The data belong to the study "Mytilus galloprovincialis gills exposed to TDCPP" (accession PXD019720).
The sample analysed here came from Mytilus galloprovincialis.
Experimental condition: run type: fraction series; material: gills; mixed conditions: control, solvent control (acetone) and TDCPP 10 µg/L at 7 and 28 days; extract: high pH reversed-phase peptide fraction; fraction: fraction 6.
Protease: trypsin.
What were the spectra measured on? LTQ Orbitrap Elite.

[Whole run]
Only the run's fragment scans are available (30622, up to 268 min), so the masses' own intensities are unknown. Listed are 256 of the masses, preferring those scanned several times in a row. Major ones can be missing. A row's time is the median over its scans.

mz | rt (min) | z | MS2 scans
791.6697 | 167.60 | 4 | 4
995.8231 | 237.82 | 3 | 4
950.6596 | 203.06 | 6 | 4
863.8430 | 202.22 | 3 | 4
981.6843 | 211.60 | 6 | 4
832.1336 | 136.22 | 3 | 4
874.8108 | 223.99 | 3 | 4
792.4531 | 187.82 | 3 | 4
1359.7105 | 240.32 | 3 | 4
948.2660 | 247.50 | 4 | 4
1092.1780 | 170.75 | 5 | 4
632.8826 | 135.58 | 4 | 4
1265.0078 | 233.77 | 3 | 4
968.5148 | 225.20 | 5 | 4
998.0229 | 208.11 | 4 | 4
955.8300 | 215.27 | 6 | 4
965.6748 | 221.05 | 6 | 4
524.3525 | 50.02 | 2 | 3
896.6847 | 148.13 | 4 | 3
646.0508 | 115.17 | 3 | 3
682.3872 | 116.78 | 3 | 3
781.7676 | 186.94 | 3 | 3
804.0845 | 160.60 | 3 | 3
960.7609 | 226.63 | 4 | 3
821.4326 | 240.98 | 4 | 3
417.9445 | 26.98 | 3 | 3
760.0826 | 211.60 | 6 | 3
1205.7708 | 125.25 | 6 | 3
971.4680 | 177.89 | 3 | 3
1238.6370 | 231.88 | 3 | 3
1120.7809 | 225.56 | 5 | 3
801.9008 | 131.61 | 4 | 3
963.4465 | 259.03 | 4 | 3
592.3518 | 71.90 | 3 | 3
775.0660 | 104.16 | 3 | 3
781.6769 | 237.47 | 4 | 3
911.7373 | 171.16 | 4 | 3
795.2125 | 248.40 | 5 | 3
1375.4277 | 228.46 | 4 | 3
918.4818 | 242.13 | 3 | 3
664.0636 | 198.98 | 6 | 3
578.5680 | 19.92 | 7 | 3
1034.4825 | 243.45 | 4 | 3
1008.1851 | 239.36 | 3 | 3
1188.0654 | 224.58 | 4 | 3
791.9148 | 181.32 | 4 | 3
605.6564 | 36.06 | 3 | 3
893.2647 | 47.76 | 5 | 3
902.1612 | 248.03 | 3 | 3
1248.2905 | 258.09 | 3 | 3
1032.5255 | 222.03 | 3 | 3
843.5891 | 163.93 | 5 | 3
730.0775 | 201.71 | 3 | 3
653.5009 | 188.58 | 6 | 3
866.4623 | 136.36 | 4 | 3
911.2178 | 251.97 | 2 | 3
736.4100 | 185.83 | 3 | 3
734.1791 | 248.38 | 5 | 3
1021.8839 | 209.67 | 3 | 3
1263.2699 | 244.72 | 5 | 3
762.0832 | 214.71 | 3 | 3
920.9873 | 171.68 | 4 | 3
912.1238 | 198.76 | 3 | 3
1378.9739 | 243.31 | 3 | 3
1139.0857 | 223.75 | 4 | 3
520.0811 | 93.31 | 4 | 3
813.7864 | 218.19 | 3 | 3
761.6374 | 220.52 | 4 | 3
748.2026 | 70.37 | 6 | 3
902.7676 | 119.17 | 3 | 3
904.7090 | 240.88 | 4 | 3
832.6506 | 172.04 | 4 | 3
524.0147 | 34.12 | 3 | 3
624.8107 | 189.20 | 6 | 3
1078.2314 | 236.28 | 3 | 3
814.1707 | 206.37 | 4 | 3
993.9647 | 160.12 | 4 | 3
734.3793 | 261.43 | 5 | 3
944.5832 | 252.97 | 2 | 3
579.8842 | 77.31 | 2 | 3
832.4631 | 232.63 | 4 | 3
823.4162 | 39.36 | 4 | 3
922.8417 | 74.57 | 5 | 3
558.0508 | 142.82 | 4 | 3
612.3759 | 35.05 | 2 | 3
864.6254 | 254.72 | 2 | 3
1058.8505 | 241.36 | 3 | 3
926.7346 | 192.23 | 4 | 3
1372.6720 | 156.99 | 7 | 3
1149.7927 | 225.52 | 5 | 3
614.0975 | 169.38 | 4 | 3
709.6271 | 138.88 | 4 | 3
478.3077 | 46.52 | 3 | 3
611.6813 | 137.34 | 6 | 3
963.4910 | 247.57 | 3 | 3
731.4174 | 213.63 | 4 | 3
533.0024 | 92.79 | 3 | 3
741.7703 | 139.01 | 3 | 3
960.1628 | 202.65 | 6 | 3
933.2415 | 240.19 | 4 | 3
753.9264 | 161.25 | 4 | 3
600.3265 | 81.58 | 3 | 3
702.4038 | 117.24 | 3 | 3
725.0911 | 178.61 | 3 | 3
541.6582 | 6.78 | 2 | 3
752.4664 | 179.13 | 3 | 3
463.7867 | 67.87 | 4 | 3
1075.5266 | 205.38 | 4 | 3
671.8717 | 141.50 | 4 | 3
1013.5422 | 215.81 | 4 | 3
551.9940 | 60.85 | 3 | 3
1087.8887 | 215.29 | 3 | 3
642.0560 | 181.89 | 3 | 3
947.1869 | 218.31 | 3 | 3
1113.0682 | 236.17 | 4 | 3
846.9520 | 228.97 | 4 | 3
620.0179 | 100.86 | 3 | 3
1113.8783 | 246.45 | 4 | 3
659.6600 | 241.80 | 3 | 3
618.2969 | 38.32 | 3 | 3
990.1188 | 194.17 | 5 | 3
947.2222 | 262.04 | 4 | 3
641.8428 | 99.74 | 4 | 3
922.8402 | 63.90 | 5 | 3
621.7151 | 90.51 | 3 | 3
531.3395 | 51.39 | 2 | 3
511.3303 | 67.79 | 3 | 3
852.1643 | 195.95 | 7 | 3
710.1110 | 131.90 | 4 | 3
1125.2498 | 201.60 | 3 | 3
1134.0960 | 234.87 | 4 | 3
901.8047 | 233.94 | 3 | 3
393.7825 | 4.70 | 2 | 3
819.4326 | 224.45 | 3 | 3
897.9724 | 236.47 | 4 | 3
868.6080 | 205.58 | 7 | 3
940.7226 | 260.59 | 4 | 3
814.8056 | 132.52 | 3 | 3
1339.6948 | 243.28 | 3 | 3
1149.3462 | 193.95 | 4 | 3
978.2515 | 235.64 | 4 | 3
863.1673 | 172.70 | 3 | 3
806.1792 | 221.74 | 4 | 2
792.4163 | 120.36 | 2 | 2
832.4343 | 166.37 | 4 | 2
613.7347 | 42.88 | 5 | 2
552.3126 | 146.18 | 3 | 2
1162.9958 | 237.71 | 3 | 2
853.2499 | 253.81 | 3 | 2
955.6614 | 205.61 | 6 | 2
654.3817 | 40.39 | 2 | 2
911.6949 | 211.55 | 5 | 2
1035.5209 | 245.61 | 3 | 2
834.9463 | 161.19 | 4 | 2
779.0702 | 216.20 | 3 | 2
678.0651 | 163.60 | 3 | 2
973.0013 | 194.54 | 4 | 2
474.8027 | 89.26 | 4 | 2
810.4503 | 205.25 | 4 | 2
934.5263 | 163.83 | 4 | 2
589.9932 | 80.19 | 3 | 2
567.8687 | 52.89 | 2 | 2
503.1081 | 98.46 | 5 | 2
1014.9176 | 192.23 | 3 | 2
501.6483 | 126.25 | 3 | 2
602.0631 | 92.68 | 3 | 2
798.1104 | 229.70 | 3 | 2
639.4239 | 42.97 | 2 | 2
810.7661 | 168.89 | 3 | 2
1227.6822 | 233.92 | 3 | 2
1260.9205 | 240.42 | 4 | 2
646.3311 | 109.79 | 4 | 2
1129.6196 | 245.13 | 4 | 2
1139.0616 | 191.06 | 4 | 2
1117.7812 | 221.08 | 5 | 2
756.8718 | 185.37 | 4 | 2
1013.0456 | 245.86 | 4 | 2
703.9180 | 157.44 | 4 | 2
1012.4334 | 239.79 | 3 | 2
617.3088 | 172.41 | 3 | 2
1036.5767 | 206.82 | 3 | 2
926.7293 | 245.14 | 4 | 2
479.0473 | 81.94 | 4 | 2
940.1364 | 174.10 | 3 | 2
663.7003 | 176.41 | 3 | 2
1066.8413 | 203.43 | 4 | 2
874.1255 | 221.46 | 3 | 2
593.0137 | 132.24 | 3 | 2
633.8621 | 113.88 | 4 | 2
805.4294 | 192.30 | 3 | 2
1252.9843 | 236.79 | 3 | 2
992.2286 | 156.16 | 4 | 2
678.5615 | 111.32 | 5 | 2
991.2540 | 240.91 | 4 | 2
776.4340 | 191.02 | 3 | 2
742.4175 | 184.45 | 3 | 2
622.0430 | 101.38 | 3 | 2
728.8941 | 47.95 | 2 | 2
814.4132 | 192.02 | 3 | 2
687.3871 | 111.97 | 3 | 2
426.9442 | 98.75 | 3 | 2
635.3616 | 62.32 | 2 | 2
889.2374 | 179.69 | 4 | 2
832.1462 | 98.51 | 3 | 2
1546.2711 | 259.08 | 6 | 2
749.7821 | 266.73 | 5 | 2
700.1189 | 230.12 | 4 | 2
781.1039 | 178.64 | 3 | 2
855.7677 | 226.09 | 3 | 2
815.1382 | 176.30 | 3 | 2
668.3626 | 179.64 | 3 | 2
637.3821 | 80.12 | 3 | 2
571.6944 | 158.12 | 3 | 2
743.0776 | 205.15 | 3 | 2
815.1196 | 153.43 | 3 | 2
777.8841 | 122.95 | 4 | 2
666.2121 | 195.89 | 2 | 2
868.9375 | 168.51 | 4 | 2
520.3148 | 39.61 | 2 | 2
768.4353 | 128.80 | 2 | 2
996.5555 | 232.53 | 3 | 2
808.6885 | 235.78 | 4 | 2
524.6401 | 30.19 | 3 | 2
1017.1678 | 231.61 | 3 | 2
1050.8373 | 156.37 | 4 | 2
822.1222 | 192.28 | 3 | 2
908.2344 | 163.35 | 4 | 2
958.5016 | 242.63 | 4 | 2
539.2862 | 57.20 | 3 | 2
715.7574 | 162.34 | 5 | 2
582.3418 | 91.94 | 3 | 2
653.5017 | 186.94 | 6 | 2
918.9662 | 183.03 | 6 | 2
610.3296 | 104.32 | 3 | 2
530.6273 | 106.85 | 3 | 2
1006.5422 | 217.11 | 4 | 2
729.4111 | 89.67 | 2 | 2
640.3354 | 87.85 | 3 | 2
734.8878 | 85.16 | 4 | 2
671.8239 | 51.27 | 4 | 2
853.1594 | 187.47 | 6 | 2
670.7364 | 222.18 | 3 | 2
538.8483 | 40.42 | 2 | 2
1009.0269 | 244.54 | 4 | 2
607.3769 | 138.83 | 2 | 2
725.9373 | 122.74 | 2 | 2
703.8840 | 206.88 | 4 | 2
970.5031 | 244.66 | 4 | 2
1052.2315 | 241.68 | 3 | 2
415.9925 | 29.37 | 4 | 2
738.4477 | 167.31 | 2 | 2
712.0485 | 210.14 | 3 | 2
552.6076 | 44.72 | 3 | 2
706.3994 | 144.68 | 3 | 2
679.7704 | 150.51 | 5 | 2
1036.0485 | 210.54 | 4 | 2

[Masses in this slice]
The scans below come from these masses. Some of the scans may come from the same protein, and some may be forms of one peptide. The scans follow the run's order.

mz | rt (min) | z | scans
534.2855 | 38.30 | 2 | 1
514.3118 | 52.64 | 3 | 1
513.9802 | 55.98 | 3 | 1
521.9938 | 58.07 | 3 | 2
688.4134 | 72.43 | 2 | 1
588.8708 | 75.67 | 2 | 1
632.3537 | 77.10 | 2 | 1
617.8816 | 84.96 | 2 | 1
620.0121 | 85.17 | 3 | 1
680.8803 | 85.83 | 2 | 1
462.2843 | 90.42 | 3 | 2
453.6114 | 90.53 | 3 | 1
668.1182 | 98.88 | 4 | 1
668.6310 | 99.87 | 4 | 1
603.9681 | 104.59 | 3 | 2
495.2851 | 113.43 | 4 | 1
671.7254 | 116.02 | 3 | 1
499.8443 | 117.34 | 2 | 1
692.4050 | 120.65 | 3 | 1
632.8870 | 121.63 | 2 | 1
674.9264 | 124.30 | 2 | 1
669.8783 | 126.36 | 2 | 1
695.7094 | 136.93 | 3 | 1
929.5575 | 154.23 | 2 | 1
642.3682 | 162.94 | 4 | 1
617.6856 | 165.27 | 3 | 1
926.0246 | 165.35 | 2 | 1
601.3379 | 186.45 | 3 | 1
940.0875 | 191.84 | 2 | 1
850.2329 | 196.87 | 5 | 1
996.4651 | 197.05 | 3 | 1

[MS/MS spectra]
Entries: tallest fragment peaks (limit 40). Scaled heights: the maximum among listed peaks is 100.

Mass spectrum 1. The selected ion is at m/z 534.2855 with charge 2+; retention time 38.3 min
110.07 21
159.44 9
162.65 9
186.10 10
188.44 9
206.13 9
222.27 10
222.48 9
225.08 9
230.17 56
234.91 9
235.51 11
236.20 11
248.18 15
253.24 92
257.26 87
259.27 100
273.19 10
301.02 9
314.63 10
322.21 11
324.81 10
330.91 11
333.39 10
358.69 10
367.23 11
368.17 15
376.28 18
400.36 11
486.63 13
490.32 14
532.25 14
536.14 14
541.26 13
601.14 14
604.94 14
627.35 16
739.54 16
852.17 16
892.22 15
Rank 1: no reliable match

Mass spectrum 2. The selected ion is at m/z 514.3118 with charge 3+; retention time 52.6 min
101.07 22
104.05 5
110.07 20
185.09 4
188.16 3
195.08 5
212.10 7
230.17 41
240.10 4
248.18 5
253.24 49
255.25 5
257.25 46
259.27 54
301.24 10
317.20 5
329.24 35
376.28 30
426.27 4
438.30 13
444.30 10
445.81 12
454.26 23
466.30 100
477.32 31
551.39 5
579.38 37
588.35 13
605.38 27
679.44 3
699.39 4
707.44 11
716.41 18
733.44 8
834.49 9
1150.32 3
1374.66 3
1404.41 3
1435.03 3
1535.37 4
Rank 1: (tmt)-VHLQTQQTK(tmt) (confident, 99%)
Fragment assignments: imm(Q) at 101.07, imm(H) at 110.07, intact tag at 230.17, a1 at 301.24, b1 at 329.24, y1 at 376.28, a2 at 438.30, b2 at 466.30, y2 at 477.32, a3 at 551.39, b3 at 579.38, y3-17 at 588.35, y3 at 605.38, a4 at 679.44, b4 at 707.44, y4-17 at 716.41, y4 at 733.44, y5 at 834.49

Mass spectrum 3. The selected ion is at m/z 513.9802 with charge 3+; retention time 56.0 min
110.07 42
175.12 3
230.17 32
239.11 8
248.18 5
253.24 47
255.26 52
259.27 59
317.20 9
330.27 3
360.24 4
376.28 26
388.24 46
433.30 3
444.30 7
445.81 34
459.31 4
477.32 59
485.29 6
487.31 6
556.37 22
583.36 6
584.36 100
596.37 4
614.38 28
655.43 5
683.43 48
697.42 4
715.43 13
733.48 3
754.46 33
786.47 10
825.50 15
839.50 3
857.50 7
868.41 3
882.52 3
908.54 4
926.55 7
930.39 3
Rank 1: (tmt)-SAPVVAATHTK(tmt) (confident, 99%)
Fragment assignments: imm(H) at 110.07, intact tag at 230.17, internal TH at 239.11, b1 at 317.20, a2 at 360.24, y1 at 376.28, b2 at 388.24, y2-18 at 459.31, y2 at 477.32, b3 at 485.29, a4 at 556.37, b4 at 584.36, y3-18 at 596.37, y3 at 614.38, a5 at 655.43, b5 at 683.43, y4-18 at 697.42, y4 at 715.43, b6 at 754.46, y5 at 786.47, b7 at 825.50, y6-18 at 839.50, y6 at 857.50, b8-18 at 908.54, b8 at 926.55

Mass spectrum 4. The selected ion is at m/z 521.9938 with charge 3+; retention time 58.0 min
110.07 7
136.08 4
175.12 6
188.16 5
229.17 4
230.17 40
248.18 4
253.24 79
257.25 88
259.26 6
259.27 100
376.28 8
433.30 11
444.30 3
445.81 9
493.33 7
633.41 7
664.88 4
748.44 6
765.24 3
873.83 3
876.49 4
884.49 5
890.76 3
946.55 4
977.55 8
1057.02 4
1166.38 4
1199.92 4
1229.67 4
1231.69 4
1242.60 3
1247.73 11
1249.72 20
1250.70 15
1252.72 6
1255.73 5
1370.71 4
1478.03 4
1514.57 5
Rank 1: (tmt)-K(tmt)TQDSLGK(tmt) (probable, 90%)
Fragment assignments: intact tag at 230.17, y1 at 376.28, y2 at 433.30, y4 at 633.41, y5 at 748.44, y7 at 977.55

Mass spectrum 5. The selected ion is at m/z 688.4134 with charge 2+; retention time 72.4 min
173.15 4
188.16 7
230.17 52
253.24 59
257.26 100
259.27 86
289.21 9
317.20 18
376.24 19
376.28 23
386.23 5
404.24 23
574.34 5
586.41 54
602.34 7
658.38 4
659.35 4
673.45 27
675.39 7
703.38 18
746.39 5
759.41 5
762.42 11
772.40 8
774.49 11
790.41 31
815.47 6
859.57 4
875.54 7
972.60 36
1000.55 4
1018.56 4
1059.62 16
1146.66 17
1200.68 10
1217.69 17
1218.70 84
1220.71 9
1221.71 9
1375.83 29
Rank 1: (tmt)-SSPTTSPLK(tmt) (confident, 99%)
Fragment assignments: intact tag at 230.17, a1 at 289.21, b1 at 317.20, a2 at 376.24, y1 at 376.28, b2-18 at 386.23, b2 at 404.24, a4 at 574.34, y3 at 586.41, b4 at 602.34, y4 at 673.45, a5 at 675.39, b5 at 703.38, a6 at 762.42, b6-18 at 772.40, y5 at 774.49, b6 at 790.41, y6 at 875.54, y7 at 972.60, b8 at 1000.55, y8 at 1059.62, prec at 1375.83

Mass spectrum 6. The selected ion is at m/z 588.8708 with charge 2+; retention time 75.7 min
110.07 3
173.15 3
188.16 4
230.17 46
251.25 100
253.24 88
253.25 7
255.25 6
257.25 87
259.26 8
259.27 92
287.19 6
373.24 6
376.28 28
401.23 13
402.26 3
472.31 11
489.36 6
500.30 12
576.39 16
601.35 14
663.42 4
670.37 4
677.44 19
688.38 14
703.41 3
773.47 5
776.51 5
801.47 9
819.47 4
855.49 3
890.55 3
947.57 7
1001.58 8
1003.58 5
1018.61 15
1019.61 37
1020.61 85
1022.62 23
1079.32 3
Rank 1: (tmt)-GNVTSLK(tmt) (confident, 99%)
Fragment assignments: intact tag at 230.17, b1 at 287.19, a2 at 373.24, y1 at 376.28, b2 at 401.23, a3 at 472.31, y2 at 489.36, b3 at 500.30, y3 at 576.39, b4 at 601.35, b5-18 at 670.37, y4 at 677.44, b5 at 688.38, a6 at 773.47, y5 at 776.51, b6 at 801.47, y6 at 890.55

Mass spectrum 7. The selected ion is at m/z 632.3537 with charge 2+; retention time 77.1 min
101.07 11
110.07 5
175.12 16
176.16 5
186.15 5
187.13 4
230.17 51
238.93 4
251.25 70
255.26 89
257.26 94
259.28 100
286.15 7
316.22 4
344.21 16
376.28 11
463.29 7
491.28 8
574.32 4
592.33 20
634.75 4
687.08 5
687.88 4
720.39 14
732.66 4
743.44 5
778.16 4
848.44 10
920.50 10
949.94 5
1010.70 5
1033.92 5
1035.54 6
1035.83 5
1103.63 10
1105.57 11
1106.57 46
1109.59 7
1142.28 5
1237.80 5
Rank 1: (tmt)-NFTQQLQR (probable, 85%)
Fragment assignments: imm(Q) at 101.07, y1 at 175.12, intact tag at 230.17, y2-17 at 286.15, a1 at 316.22, b1 at 344.21, a2 at 463.29, b2 at 491.28, b3-18 at 574.32, b3 at 592.33, b4 at 720.39, b5 at 848.44, y7 at 920.50

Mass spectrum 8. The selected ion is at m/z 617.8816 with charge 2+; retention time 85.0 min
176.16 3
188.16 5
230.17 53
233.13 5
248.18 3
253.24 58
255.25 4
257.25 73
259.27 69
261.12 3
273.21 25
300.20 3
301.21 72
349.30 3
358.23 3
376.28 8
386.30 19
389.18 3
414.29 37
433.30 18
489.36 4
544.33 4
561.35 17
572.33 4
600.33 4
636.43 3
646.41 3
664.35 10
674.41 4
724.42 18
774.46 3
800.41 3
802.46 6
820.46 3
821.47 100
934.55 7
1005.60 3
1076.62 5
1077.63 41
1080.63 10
Rank 1: (tmt)-AIPYQGK(tmt) (confident, 99%)
Fragment assignments: intact tag at 230.17, internal PY-28 at 233.13, internal PY at 261.12, a1 at 273.21, b1 at 301.21, y1 at 376.28, a2 at 386.30, internal PYQ at 389.18, b2 at 414.29, y2 at 433.30, y3-17 at 544.33, y3 at 561.35, a4 at 646.41, b4 at 674.41, y4 at 724.42, b5 at 802.46, y5 at 821.47, y6 at 934.55

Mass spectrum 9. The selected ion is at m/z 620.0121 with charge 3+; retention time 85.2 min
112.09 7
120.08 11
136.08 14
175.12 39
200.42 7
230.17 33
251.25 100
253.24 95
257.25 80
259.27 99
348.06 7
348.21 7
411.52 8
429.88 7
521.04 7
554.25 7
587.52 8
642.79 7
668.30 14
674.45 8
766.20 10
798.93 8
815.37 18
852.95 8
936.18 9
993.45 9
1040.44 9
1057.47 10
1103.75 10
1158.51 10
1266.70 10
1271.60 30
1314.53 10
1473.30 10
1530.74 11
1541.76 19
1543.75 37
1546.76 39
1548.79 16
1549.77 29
Rank 1: (tmt)-K(tmt)LTNQFNYSER (confident, 99%)
Fragment assignments: imm(R-17) at 112.09, imm(F) at 120.08, imm(Y) at 136.08, y1 at 175.12, intact tag at 230.17, y4 at 554.25, y5 at 668.30, y6 at 815.37, y8-17 at 1040.44, y8 at 1057.47, y9 at 1158.51, y10 at 1271.60

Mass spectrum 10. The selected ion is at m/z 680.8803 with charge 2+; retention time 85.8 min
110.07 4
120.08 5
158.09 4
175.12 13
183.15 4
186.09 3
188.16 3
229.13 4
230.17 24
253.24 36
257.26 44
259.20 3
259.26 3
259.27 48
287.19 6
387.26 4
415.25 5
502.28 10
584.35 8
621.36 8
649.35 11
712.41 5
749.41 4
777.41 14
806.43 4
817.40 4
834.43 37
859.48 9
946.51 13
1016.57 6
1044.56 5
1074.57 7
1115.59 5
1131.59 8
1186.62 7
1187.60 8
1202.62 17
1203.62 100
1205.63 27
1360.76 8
Rank 1: (tmt)-GQSFQGPLAAR (confident, 99%)
Fragment assignments: imm(F) at 120.08, y1-17 at 158.09, y1 at 175.12, y2-17 at 229.13, intact tag at 230.17, a1 at 259.20, b1 at 287.19, a2 at 387.26, b2 at 415.25, b3 at 502.28, y6 at 584.35, a4 at 621.36, b4 at 649.35, y7 at 712.41, a5 at 749.41, b5 at 777.41, a6 at 806.43, b6-17 at 817.40, b6 at 834.43, y8 at 859.48, y9 at 946.51, a8 at 1016.57, b8 at 1044.56, y10 at 1074.57, prec at 1360.76

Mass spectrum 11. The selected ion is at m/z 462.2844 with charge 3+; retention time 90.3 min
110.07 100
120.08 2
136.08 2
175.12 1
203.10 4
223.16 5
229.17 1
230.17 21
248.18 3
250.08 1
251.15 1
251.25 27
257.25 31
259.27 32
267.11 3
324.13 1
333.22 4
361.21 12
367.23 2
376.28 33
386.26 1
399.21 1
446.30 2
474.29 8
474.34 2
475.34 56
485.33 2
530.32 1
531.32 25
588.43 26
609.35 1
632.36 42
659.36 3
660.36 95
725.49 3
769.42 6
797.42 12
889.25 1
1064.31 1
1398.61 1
Rank 1: (tmt)-MLGEHIVK(tmt) (confident, 99%)
Fragment assignments: imm(H) at 110.07, internal HI-28 at 223.16, intact tag at 230.17, internal HI at 251.15, internal EH at 267.11, internal GEH at 324.13, a1 at 333.22, b1 at 361.21, y1 at 376.28, b5^2+ at 399.21, a2 at 446.30, b2 at 474.29, y2 at 475.34, b3 at 531.32, y3 at 588.43, a4 at 632.36, b4 at 660.36, y4 at 725.49, a5 at 769.42, b5 at 797.42

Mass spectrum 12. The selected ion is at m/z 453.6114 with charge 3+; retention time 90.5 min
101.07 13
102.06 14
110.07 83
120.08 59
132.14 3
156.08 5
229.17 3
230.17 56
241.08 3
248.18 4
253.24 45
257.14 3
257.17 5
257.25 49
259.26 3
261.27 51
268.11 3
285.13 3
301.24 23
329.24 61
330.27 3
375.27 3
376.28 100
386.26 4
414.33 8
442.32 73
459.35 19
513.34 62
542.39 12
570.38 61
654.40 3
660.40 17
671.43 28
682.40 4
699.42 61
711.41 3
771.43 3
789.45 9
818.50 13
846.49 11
Rank 1: (tmt)-VIQEFHK(tmt) (confident, 99%)
Fragment assignments: imm(Q) at 101.07, imm(E) at 102.06, imm(H) at 110.07, imm(F) at 120.08, intact tag at 230.17, internal FH-28 at 257.14, y2^2+ at 257.17, internal FH at 285.13, a1 at 301.24, b1 at 329.24, y1 at 376.28, a2 at 414.33, b2 at 442.32, y2 at 513.34, a3 at 542.39, b3 at 570.38, y3 at 660.40, a4 at 671.43, b4-17 at 682.40, b4 at 699.42, y4-18 at 771.43, y4 at 789.45, a5 at 818.50, b5 at 846.49

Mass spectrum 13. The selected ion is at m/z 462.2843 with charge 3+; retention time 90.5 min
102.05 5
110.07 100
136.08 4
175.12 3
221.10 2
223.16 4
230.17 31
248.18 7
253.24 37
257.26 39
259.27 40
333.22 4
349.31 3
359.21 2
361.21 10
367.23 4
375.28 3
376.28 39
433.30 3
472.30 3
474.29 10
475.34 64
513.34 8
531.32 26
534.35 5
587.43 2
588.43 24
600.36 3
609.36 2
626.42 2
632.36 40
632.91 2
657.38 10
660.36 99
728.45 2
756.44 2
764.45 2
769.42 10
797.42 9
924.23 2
The same precursor as scan 11 and at about the same time. Shared peaks include that scan's b1, b2, b3, b4, b5, y1, y2 and y3.
Rank 1: (tmt)-MLGEHIVK(tmt) (confident, 99%)
Fragment assignments: imm(E) at 102.05, imm(H) at 110.07, intact tag at 230.17, a1 at 333.22, b1 at 361.21, y1 at 376.28, b2 at 474.29, y2 at 475.34, b3 at 531.32, y3 at 588.43, a4 at 632.36, b4 at 660.36, a5 at 769.42, b5 at 797.42

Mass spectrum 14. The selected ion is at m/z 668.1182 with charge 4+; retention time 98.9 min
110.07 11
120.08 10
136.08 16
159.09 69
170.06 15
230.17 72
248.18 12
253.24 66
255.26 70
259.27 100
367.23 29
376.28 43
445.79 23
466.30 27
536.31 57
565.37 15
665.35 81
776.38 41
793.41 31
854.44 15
Rank 1: (tmt)-HVVC(cam)EK(tmt)PLAPTWQEC(cam)K(tmt) (confident, 99%)
Fragment assignments: imm(H) at 110.07, imm(W) at 159.09, intact tag at 230.17, b1 at 367.23, y1 at 376.28, b2 at 466.30, y2 at 536.31, b3 at 565.37, y3 at 665.35, y4-17 at 776.38, y4 at 793.41, b5 at 854.44

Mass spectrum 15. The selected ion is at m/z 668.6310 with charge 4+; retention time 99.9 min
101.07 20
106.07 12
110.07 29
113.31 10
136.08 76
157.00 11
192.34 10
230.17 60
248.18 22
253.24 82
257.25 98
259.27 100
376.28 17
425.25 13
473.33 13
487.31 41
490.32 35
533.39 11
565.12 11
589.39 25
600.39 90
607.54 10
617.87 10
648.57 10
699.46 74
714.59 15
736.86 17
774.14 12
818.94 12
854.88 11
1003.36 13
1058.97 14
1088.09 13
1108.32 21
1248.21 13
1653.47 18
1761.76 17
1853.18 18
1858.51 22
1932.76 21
Rank 1: (tmt)-GSILVYQPEEDK(tmt)QHVNK(tmt) (probable, 90%)
Fragment assignments: imm(Q) at 101.07, imm(H) at 110.07, imm(Y) at 136.08, intact tag at 230.17, y1 at 376.28, b3 at 487.31, y2 at 490.32, y3 at 589.39, b4 at 600.39, b5 at 699.46

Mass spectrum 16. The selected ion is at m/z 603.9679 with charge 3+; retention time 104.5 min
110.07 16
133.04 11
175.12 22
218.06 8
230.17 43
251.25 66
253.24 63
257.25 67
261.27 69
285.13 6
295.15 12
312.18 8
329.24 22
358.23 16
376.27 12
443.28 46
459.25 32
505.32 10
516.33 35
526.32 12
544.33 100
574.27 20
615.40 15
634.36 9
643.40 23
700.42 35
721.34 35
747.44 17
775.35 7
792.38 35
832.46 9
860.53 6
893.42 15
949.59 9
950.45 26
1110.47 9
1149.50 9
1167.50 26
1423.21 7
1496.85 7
Rank 1: (tmt)-VNTVGC(cam)GTAFDFHR (confident, 99%)
Fragment assignments: imm(H) at 110.07, imm(C(cam)) at 133.04, y1 at 175.12, internal GC(cam) at 218.06, intact tag at 230.17, internal FH at 285.13, y2-17 at 295.15, y2 at 312.18, b1 at 329.24, b2 at 443.28, y3 at 459.25, a3 at 516.33, b3-18 at 526.32, b3 at 544.33, y4 at 574.27, a4 at 615.40, b4 at 643.40, b5 at 700.42, y5 at 721.34, y6-17 at 775.35, y6 at 792.38, y7 at 893.42, y8 at 950.45, y9 at 1110.47, y10-18 at 1149.50, y10 at 1167.50

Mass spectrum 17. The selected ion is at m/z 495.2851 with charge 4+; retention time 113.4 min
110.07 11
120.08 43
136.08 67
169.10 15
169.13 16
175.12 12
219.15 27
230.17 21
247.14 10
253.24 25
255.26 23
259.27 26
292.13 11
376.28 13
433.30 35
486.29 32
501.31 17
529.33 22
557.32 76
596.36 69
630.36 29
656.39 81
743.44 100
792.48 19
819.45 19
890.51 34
Rank 1: (tmt)-GAAGAVYQAPAPVYGK(tmt) (confident, 99%)
Fragment assignments: imm(Y) at 136.08, internal AP at 169.10, intact tag at 230.17, internal YQ at 292.13, y1 at 376.28, y2 at 433.30, b4 at 486.29, a5 at 529.33, b5 at 557.32, y3 at 596.36, b6 at 656.39, y5 at 792.48, b7 at 819.45

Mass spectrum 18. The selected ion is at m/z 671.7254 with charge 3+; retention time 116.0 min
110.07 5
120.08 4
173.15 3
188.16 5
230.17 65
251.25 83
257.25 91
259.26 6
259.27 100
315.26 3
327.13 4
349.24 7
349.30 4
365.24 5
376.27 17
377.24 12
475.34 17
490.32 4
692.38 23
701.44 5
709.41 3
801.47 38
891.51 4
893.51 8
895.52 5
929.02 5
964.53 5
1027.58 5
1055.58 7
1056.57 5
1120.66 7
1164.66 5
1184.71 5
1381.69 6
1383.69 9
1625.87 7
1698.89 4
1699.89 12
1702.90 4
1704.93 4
Rank 1: (tmt)-FLSDK(tmt)YPNDVK(tmt) (confident, 99%)
Fragment assignments: imm(F) at 120.08, intact tag at 230.17, internal PND at 327.13, a1 at 349.24, y1 at 376.27, b1 at 377.24, y2 at 475.34, b2 at 490.32, b4 at 692.38, y5 at 801.47, y6 at 964.53

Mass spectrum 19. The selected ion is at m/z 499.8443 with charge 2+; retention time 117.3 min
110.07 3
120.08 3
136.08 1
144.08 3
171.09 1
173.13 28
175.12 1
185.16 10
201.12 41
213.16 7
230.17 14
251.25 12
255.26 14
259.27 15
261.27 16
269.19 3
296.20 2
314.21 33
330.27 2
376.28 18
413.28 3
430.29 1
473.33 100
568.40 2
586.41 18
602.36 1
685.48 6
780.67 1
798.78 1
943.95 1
Rank 1: SLLVIPK(tmt) (confident, 98%)
Fragment assignments: a2 at 173.13, internal LV-28 at 185.16, b2 at 201.12, internal LV at 213.16, intact tag at 230.17, b3-18 at 296.20, b3 at 314.21, y1 at 376.28, b4 at 413.28, y2 at 473.33, y3-18 at 568.40, y3 at 586.41, y4 at 685.48

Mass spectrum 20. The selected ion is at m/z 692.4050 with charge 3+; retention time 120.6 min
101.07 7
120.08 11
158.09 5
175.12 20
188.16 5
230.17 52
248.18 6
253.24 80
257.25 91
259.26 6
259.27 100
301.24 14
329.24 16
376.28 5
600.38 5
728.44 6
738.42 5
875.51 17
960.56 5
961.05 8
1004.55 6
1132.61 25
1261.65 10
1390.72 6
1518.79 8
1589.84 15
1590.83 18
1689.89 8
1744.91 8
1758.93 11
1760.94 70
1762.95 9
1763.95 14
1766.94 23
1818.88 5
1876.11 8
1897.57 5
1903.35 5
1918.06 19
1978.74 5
Rank 1: (tmt)-VAGK(tmt)EQEFQALQLR (confident, 99%)
Fragment assignments: imm(Q) at 101.07, imm(F) at 120.08, y1-17 at 158.09, y1 at 175.12, intact tag at 230.17, a1 at 301.24, b1 at 329.24, y5 at 600.38, y6 at 728.44, b9^2+ at 738.42, y7 at 875.51, y8 at 1004.55, y9 at 1132.61, y10 at 1261.65

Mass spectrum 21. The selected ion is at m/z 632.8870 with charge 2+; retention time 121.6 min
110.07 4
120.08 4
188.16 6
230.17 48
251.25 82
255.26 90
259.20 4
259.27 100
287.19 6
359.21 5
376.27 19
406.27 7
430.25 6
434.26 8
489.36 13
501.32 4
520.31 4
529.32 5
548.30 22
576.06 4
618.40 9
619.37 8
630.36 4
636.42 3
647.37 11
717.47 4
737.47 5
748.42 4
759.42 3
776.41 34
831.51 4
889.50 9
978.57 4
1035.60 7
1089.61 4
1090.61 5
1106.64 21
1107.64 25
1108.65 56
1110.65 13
Rank 1: (tmt)-GFNVELK(tmt) (confident, 99%)
Fragment assignments: imm(F) at 120.08, intact tag at 230.17, a1 at 259.20, b1 at 287.19, y1 at 376.27, a2 at 406.27, b2 at 434.26, y2 at 489.36, a3 at 520.31, b3 at 548.30, y3 at 618.40, a4 at 619.37, b4 at 647.37, y4 at 717.47, a5 at 748.42, b5 at 776.41, y5 at 831.51, b6 at 889.50

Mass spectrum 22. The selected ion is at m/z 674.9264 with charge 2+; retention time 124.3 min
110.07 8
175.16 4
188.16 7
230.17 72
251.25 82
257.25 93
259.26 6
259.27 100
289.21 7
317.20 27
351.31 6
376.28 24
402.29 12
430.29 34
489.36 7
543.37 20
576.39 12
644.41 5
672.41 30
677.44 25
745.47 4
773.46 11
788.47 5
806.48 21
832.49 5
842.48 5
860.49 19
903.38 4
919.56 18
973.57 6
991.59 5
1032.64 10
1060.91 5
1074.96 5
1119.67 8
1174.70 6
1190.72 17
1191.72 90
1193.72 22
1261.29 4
Rank 1: (tmt)-SLLETSLK(tmt) (confident, 99%)
Fragment assignments: intact tag at 230.17, a1 at 289.21, b1 at 317.20, y1 at 376.28, a2 at 402.29, b2 at 430.29, y2 at 489.36, b3 at 543.37, y3 at 576.39, a4 at 644.41, b4 at 672.41, y4 at 677.44, a5 at 745.47, b5 at 773.46, y5-18 at 788.47, y5 at 806.48, a6 at 832.49, b6-18 at 842.48, b6 at 860.49, y6 at 919.56, b7 at 973.57, y7 at 1032.64

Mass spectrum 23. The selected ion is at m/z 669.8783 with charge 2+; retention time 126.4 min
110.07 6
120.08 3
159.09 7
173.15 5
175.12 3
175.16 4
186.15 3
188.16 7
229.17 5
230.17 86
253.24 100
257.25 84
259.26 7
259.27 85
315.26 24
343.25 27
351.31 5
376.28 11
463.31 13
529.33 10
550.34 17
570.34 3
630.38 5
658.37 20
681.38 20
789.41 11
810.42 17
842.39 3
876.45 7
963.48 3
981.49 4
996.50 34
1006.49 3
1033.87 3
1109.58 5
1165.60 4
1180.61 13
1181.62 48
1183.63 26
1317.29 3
Rank 1: (tmt)-IWEMSSK(tmt) (confident, 99%)
Fragment assignments: imm(W) at 159.09, intact tag at 230.17, a1 at 315.26, b1 at 343.25, y1 at 376.28, y2 at 463.31, b2 at 529.33, y3 at 550.34, a3 at 630.38, b3 at 658.37, y4 at 681.38, b4 at 789.41, y5 at 810.42, b5 at 876.45, b6 at 963.48, y6 at 996.50

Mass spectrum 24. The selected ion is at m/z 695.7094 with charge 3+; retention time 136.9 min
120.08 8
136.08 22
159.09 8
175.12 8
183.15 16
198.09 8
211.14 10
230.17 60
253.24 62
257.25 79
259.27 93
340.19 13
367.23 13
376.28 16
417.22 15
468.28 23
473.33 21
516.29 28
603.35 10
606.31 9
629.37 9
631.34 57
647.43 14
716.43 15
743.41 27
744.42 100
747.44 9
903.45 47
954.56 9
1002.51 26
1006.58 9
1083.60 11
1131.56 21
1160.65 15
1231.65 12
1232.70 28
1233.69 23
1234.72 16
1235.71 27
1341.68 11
Rank 1: (tmt)-HTYLPLEVC(cam)NIVGGQR (confident, 99%)
Fragment assignments: imm(Y) at 136.08, y1 at 175.12, internal LP-28 at 183.15, internal LP at 211.14, intact tag at 230.17, internal PLE at 340.19, b1 at 367.23, y4 at 417.22, b2 at 468.28, y5 at 516.29, a3 at 603.35, y6 at 629.37, b3 at 631.34, a4 at 716.43, y7 at 743.41, b4 at 744.42, y8 at 903.45, b6 at 954.56, y9 at 1002.51, b7 at 1083.60, y10 at 1131.56, y12 at 1341.68

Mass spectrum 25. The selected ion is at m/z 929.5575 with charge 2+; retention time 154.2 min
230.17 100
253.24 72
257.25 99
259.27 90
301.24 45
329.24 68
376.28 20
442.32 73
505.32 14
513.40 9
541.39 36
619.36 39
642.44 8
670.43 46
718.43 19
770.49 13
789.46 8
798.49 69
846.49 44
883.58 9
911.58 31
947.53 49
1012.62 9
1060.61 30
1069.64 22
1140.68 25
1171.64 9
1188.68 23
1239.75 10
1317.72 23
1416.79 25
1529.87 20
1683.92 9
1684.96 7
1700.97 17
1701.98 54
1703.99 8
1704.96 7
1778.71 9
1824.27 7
Rank 1: (tmt)-VLVEQLTGAVNEK(tmt) (confident, 99%)
Fragment assignments: intact tag at 230.17, a1 at 301.24, b1 at 329.24, y1 at 376.28, b2 at 442.32, y2 at 505.32, a3 at 513.40, b3 at 541.39, y3 at 619.36, a4 at 642.44, b4 at 670.43, y4 at 718.43, a5 at 770.49, y5 at 789.46, b5 at 798.49, y6 at 846.49, a6 at 883.58, b6 at 911.58, y7 at 947.53, b7 at 1012.62, y8 at 1060.61, b8 at 1069.64, b9 at 1140.68, y9-17 at 1171.64, y9 at 1188.68, b10 at 1239.75, y10 at 1317.72, y11 at 1416.79, y12 at 1529.87

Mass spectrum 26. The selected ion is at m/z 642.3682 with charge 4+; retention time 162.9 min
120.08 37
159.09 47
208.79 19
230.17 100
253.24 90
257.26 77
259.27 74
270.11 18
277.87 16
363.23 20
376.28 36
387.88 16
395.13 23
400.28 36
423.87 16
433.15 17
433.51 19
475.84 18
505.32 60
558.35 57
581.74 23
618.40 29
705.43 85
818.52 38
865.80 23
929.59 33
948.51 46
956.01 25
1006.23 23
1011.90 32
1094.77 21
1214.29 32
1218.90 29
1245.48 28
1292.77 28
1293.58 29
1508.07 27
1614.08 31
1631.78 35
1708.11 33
Rank 1: (tmt)-VAGTFNEWK(tmt)EQISLEK(tmt) (confident, 99%)
Fragment assignments: imm(F) at 120.08, imm(W) at 159.09, intact tag at 230.17, y1 at 376.28, b2 at 400.28, y2 at 505.32, b4 at 558.35, y3 at 618.40, y4 at 705.43, y5 at 818.52, b7 at 948.51

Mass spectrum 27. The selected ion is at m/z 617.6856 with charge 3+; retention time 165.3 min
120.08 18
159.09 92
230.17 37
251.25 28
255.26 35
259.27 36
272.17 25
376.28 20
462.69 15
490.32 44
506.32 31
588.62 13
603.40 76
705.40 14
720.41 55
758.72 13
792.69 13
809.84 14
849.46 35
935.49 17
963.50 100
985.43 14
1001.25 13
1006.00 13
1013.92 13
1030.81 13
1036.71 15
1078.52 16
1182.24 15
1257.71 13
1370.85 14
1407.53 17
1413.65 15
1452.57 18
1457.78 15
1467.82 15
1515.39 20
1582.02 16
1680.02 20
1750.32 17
Rank 1: (tmt)-YIVDENWVINK(tmt) (confident, 99%)
Fragment assignments: imm(W) at 159.09, intact tag at 230.17, y1 at 376.28, y2 at 490.32, b2 at 506.32, y3 at 603.40, b4 at 720.41, b5 at 849.46, b6 at 963.50, b10-18 at 1457.78

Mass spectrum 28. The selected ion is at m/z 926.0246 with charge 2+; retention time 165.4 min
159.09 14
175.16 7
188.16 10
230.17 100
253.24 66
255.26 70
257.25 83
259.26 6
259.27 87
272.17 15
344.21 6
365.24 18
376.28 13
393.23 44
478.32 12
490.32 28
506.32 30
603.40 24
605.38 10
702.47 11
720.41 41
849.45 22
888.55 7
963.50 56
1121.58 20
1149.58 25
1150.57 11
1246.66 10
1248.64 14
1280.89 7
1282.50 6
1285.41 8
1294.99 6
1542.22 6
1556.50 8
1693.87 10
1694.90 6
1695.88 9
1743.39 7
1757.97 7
The same neutral mass as scan 27, at another charge and at about the same time. Recurring here: that scan's b2, b4, b5, b6, y1, y2 and y3.
Rank 1: (tmt)-YIVDENWVINK(tmt) (confident, 99%)
Fragment assignments: imm(W) at 159.09, intact tag at 230.17, a1 at 365.24, y1 at 376.28, b1 at 393.23, a2 at 478.32, y2 at 490.32, b2 at 506.32, y3 at 603.40, b3 at 605.38, y4 at 702.47, b4 at 720.41, b5 at 849.45, y5 at 888.55, b6 at 963.50, a7 at 1121.58, b7 at 1149.58, y8 at 1246.66, b8 at 1248.64

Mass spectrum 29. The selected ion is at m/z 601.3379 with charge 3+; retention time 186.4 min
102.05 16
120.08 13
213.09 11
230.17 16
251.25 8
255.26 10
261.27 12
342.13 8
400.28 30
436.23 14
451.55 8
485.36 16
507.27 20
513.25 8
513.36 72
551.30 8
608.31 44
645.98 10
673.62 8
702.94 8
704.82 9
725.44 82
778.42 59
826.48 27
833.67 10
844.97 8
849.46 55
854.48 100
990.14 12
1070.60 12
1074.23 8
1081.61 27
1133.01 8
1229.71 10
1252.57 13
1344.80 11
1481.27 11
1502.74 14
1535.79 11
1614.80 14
Rank 1: (tmt)-LGLPDEVAGITAGFGR (confident, 99%)
Fragment assignments: imm(E) at 102.05, imm(F) at 120.08, internal PD at 213.09, intact tag at 230.17, internal PDE at 342.13, b2 at 400.28, y4 at 436.23, a3 at 485.36, y5 at 507.27, b3 at 513.36, y6 at 608.31, b5 at 725.44, y8 at 778.42, y9 at 849.46, b6 at 854.48, b9 at 1081.61

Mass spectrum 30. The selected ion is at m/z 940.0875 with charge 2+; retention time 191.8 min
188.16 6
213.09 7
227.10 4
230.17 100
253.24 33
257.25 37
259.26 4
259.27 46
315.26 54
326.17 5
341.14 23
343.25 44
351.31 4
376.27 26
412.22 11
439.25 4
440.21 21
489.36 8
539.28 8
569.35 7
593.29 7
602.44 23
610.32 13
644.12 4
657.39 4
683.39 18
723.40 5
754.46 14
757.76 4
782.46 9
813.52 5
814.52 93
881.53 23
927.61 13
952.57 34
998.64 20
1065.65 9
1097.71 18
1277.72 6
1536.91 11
Rank 1: (tmt)-IPENVVAIPDLIK(tmt) (confident, 99%)
Fragment assignments: internal PD at 213.09, internal PE at 227.10, intact tag at 230.17, a1 at 315.26, internal IPD at 326.17, internal PEN at 341.14, b1 at 343.25, y1 at 376.27, internal IPDL at 439.25, internal PENV at 440.21, y2 at 489.36, internal PENVV at 539.28, b3 at 569.35, y3 at 602.44, internal PENVVA at 610.32, b4 at 683.39, a5 at 754.46, b5 at 782.46, y5 at 814.52, b6 at 881.53, y6 at 927.61, b7 at 952.57, y7 at 998.64, b8 at 1065.65, y8 at 1097.71, b10 at 1277.72, y12 at 1536.91

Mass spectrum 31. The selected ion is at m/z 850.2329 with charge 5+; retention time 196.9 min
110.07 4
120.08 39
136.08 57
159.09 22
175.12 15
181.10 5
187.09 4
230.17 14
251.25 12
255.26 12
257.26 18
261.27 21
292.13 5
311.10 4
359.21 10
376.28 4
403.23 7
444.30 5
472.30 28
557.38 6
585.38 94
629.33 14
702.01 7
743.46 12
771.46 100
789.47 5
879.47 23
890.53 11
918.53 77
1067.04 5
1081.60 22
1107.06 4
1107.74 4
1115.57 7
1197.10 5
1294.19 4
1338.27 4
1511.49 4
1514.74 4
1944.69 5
Rank 1: (tmt)-ELLWFYQDGC(cam)SLIYPDK(tmt)FEAYRDHIPEVER (probable, 90%)
Fragment assignments: imm(H) at 110.07, imm(F) at 120.08, imm(Y) at 136.08, imm(W) at 159.09, y1 at 175.12, intact tag at 230.17, internal YQ at 292.13, b1 at 359.21, y3 at 403.23, a2 at 444.30, b2 at 472.30, a3 at 557.38, b3 at 585.38, y5 at 629.33, a4 at 743.46, b4 at 771.46, y7 at 879.47, b5 at 918.53, y15^2+ at 1067.04, b6 at 1081.60, y16-17^2+ at 1107.06, y16^2+ at 1115.57, y17^2+ at 1197.10

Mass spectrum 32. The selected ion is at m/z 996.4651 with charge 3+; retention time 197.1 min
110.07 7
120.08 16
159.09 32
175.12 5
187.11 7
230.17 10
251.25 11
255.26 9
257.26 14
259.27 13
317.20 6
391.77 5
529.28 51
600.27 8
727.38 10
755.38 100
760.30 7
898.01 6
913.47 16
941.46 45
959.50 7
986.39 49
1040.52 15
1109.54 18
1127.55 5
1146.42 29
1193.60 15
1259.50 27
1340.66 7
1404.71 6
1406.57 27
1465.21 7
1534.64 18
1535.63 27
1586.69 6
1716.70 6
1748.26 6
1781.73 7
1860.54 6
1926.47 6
Rank 1: (tmt)-SPDPEWVSVNLGAFLC(cam)PEC(cam)AGC(cam)HR (confident, 99%)
Fragment assignments: imm(H) at 110.07, imm(F) at 120.08, imm(W) at 159.09, y1 at 175.12, internal VS at 187.11, intact tag at 230.17, b1 at 317.20, b3 at 529.28, y5 at 600.27, a5 at 727.38, b5 at 755.38, y6 at 760.30, a6 at 913.47, b6 at 941.46, y8 at 986.39, b7 at 1040.52, b8-18 at 1109.54, b8 at 1127.55, y9 at 1146.42, y10 at 1259.50, b10 at 1340.66, y11 at 1406.57, y13 at 1534.64, y13 M+1 at 1535.63

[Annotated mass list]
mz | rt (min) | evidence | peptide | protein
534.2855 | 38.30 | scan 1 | unknown | -
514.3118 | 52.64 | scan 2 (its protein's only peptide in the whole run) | (tmt)-VHLQTQQTK(tmt) | Solute carrier family 25 (Mitochondrial dicarboxylate transporter), member 10 (A0A8B6BRX3) (rests on one peptide)
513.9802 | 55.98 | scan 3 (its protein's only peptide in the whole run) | (tmt)-SAPVVAATHTK(tmt) | WW domain-binding protein 11 (A0A8B6D2R5) (rests on one peptide)
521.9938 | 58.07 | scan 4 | (tmt)-K(tmt)TQDSLGK(tmt) | TRAF3-interacting protein 1 (A0A8B6DSC2)
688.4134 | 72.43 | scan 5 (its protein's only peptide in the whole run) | (tmt)-SSPTTSPLK(tmt) | Uncharacterized protein (A0A8B6GN79) (rests on one peptide)
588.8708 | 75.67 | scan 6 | (tmt)-GNVTSLK(tmt) | Dynein intermediate chain 1, axonemal (A0A8B6GJK9)
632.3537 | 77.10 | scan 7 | (tmt)-NFTQQLQR | Protein argonaute-1 (A0A140H128)
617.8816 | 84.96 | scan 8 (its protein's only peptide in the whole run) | (tmt)-AIPYQGK(tmt) | Fibronectin type-III domain-containing protein (A0A8B6GZ64) (rests on one peptide)
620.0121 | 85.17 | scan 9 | (tmt)-K(tmt)LTNQFNYSER | Dynein intermediate chain 1, axonemal (A0A8B6GJK9)
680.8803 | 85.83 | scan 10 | (tmt)-GQSFQGPLAAR | Glycerol-3-phosphate dehydrogenase [NAD(+)] (A0A8B6H6J5)
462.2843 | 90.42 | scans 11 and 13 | (tmt)-MLGEHIVK(tmt) | Glycerol-3-phosphate dehydrogenase [NAD(+)] (A0A8B6H6J5)
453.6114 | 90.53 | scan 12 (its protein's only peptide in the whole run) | (tmt)-VIQEFHK(tmt) | Uncharacterized protein (A0A8B6EWP1) (rests on one peptide)
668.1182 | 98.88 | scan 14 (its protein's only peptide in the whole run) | (tmt)-HVVC(cam)EK(tmt)PLAPTWQEC(cam)K(tmt) | Trans-1,2-dihydrobenzene-1,2-diol dehydrogenase (A0A8B6GTY8) (rests on one peptide)
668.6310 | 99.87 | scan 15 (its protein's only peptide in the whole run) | (tmt)-GSILVYQPEEDK(tmt)QHVNK(tmt) | Uncharacterized protein (A0A8B6FT57) (rests on one peptide)
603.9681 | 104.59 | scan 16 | (tmt)-VNTVGC(cam)GTAFDFHR | Dynein intermediate chain 1, axonemal (A0A8B6GJK9)
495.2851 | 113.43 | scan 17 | (tmt)-GAAGAVYQAPAPVYGK(tmt) | Collagen, type IV, alpha (A0A8B6EZ83)
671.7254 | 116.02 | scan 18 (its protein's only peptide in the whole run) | (tmt)-FLSDK(tmt)YPNDVK(tmt) | Aspartate beta-hydroxylase (A0A8B6BDF7) (rests on one peptide)
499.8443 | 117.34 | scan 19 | SLLVIPK(tmt) | T-complex protein 1 subunit alpha (A0A8B6DIG2)
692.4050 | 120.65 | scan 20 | (tmt)-VAGK(tmt)EQEFQALQLR | Ribosome-binding protein 1 (A0A8B6CZE9)
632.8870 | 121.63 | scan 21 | (tmt)-GFNVELK(tmt) | Uncharacterized protein (A0A8B6GFL2)
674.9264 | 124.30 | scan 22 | (tmt)-SLLETSLK(tmt) | Ribosome-binding protein 1 (A0A8B6CZE9)
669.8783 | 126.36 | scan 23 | (tmt)-IWEMSSK(tmt) | Dynein intermediate chain 1, axonemal (A0A8B6GJK9)
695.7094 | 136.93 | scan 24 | (tmt)-HTYLPLEVC(cam)NIVGGQR | Protein argonaute-1 (A0A140H128)
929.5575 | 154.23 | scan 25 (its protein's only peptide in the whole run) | (tmt)-VLVEQLTGAVNEK(tmt) | Cystatin-A/B (A0A8B6BWY3) (rests on one peptide)
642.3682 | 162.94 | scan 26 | (tmt)-VAGTFNEWK(tmt)EQISLEK(tmt) | 5'-AMP-activated protein kinase subunit beta-1 (A0A8B6BQ82)
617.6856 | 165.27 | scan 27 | (tmt)-YIVDENWVINK(tmt) | 5'-AMP-activated protein kinase subunit beta-1 (A0A8B6BQ82)
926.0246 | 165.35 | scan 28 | (tmt)-YIVDENWVINK(tmt) | 5'-AMP-activated protein kinase subunit beta-1 (A0A8B6BQ82)
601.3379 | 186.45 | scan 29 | (tmt)-LGLPDEVAGITAGFGR | Uncharacterized protein (A0A8B6GFL2)
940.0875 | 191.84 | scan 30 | (tmt)-IPENVVAIPDLIK(tmt) | Glycerol-3-phosphate dehydrogenase [NAD(+)] (A0A8B6H6J5)
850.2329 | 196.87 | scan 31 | (tmt)-ELLWFYQDGC(cam)SLIYPDK(tmt)FEAYRDHIPEVER | Proline iminopeptidase (A0A8B6FIV8)
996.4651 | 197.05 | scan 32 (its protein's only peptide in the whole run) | (tmt)-SPDPEWVSVNLGAFLC(cam)PEC(cam)AGC(cam)HR | Uncharacterized protein (A0A8B6EN21) (rests on one peptide)

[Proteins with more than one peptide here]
- Scans 6, 9, 16 and 23: 4 peptides of Dynein intermediate chain 1, axonemal (MGAL_10B006669, A0A8B6GJK9). These scans cover residues 186-196, 487-500, 561-567 and 661-667 of its 715 residues.
- Scans 7 and 24: 2 peptides of Protein argonaute-1 (A0A140H128). These scans cover residues 369-384 and 502-509 of its 892 residues.
- Scans 10, 11, 13 and 30: 3 peptides of Glycerol-3-phosphate dehydrogenase [NAD(+)] (MGAL_10B089656, A0A8B6H6J5). These scans cover residues 70-82, 272-279 and 294-304 of its 349 residues.
- Scans 20 and 22: 2 peptides of Ribosome-binding protein 1 (MGAL_10B058790, A0A8B6CZE9). These scans cover residues 32-45 and 228-235 of its 745 residues.
- Scans 21 and 29: 2 peptides of Uncharacterized protein (MGAL_10B007002, A0A8B6GFL2). These scans cover residues 105-127 of its 253 residues.
- Scans 26, 27 and 28: 2 peptides of 5'-AMP-activated protein kinase subunit beta-1 (MGAL_10B085667, A0A8B6BQ82). These scans cover residues 283-298 and 318-328 of its 347 residues.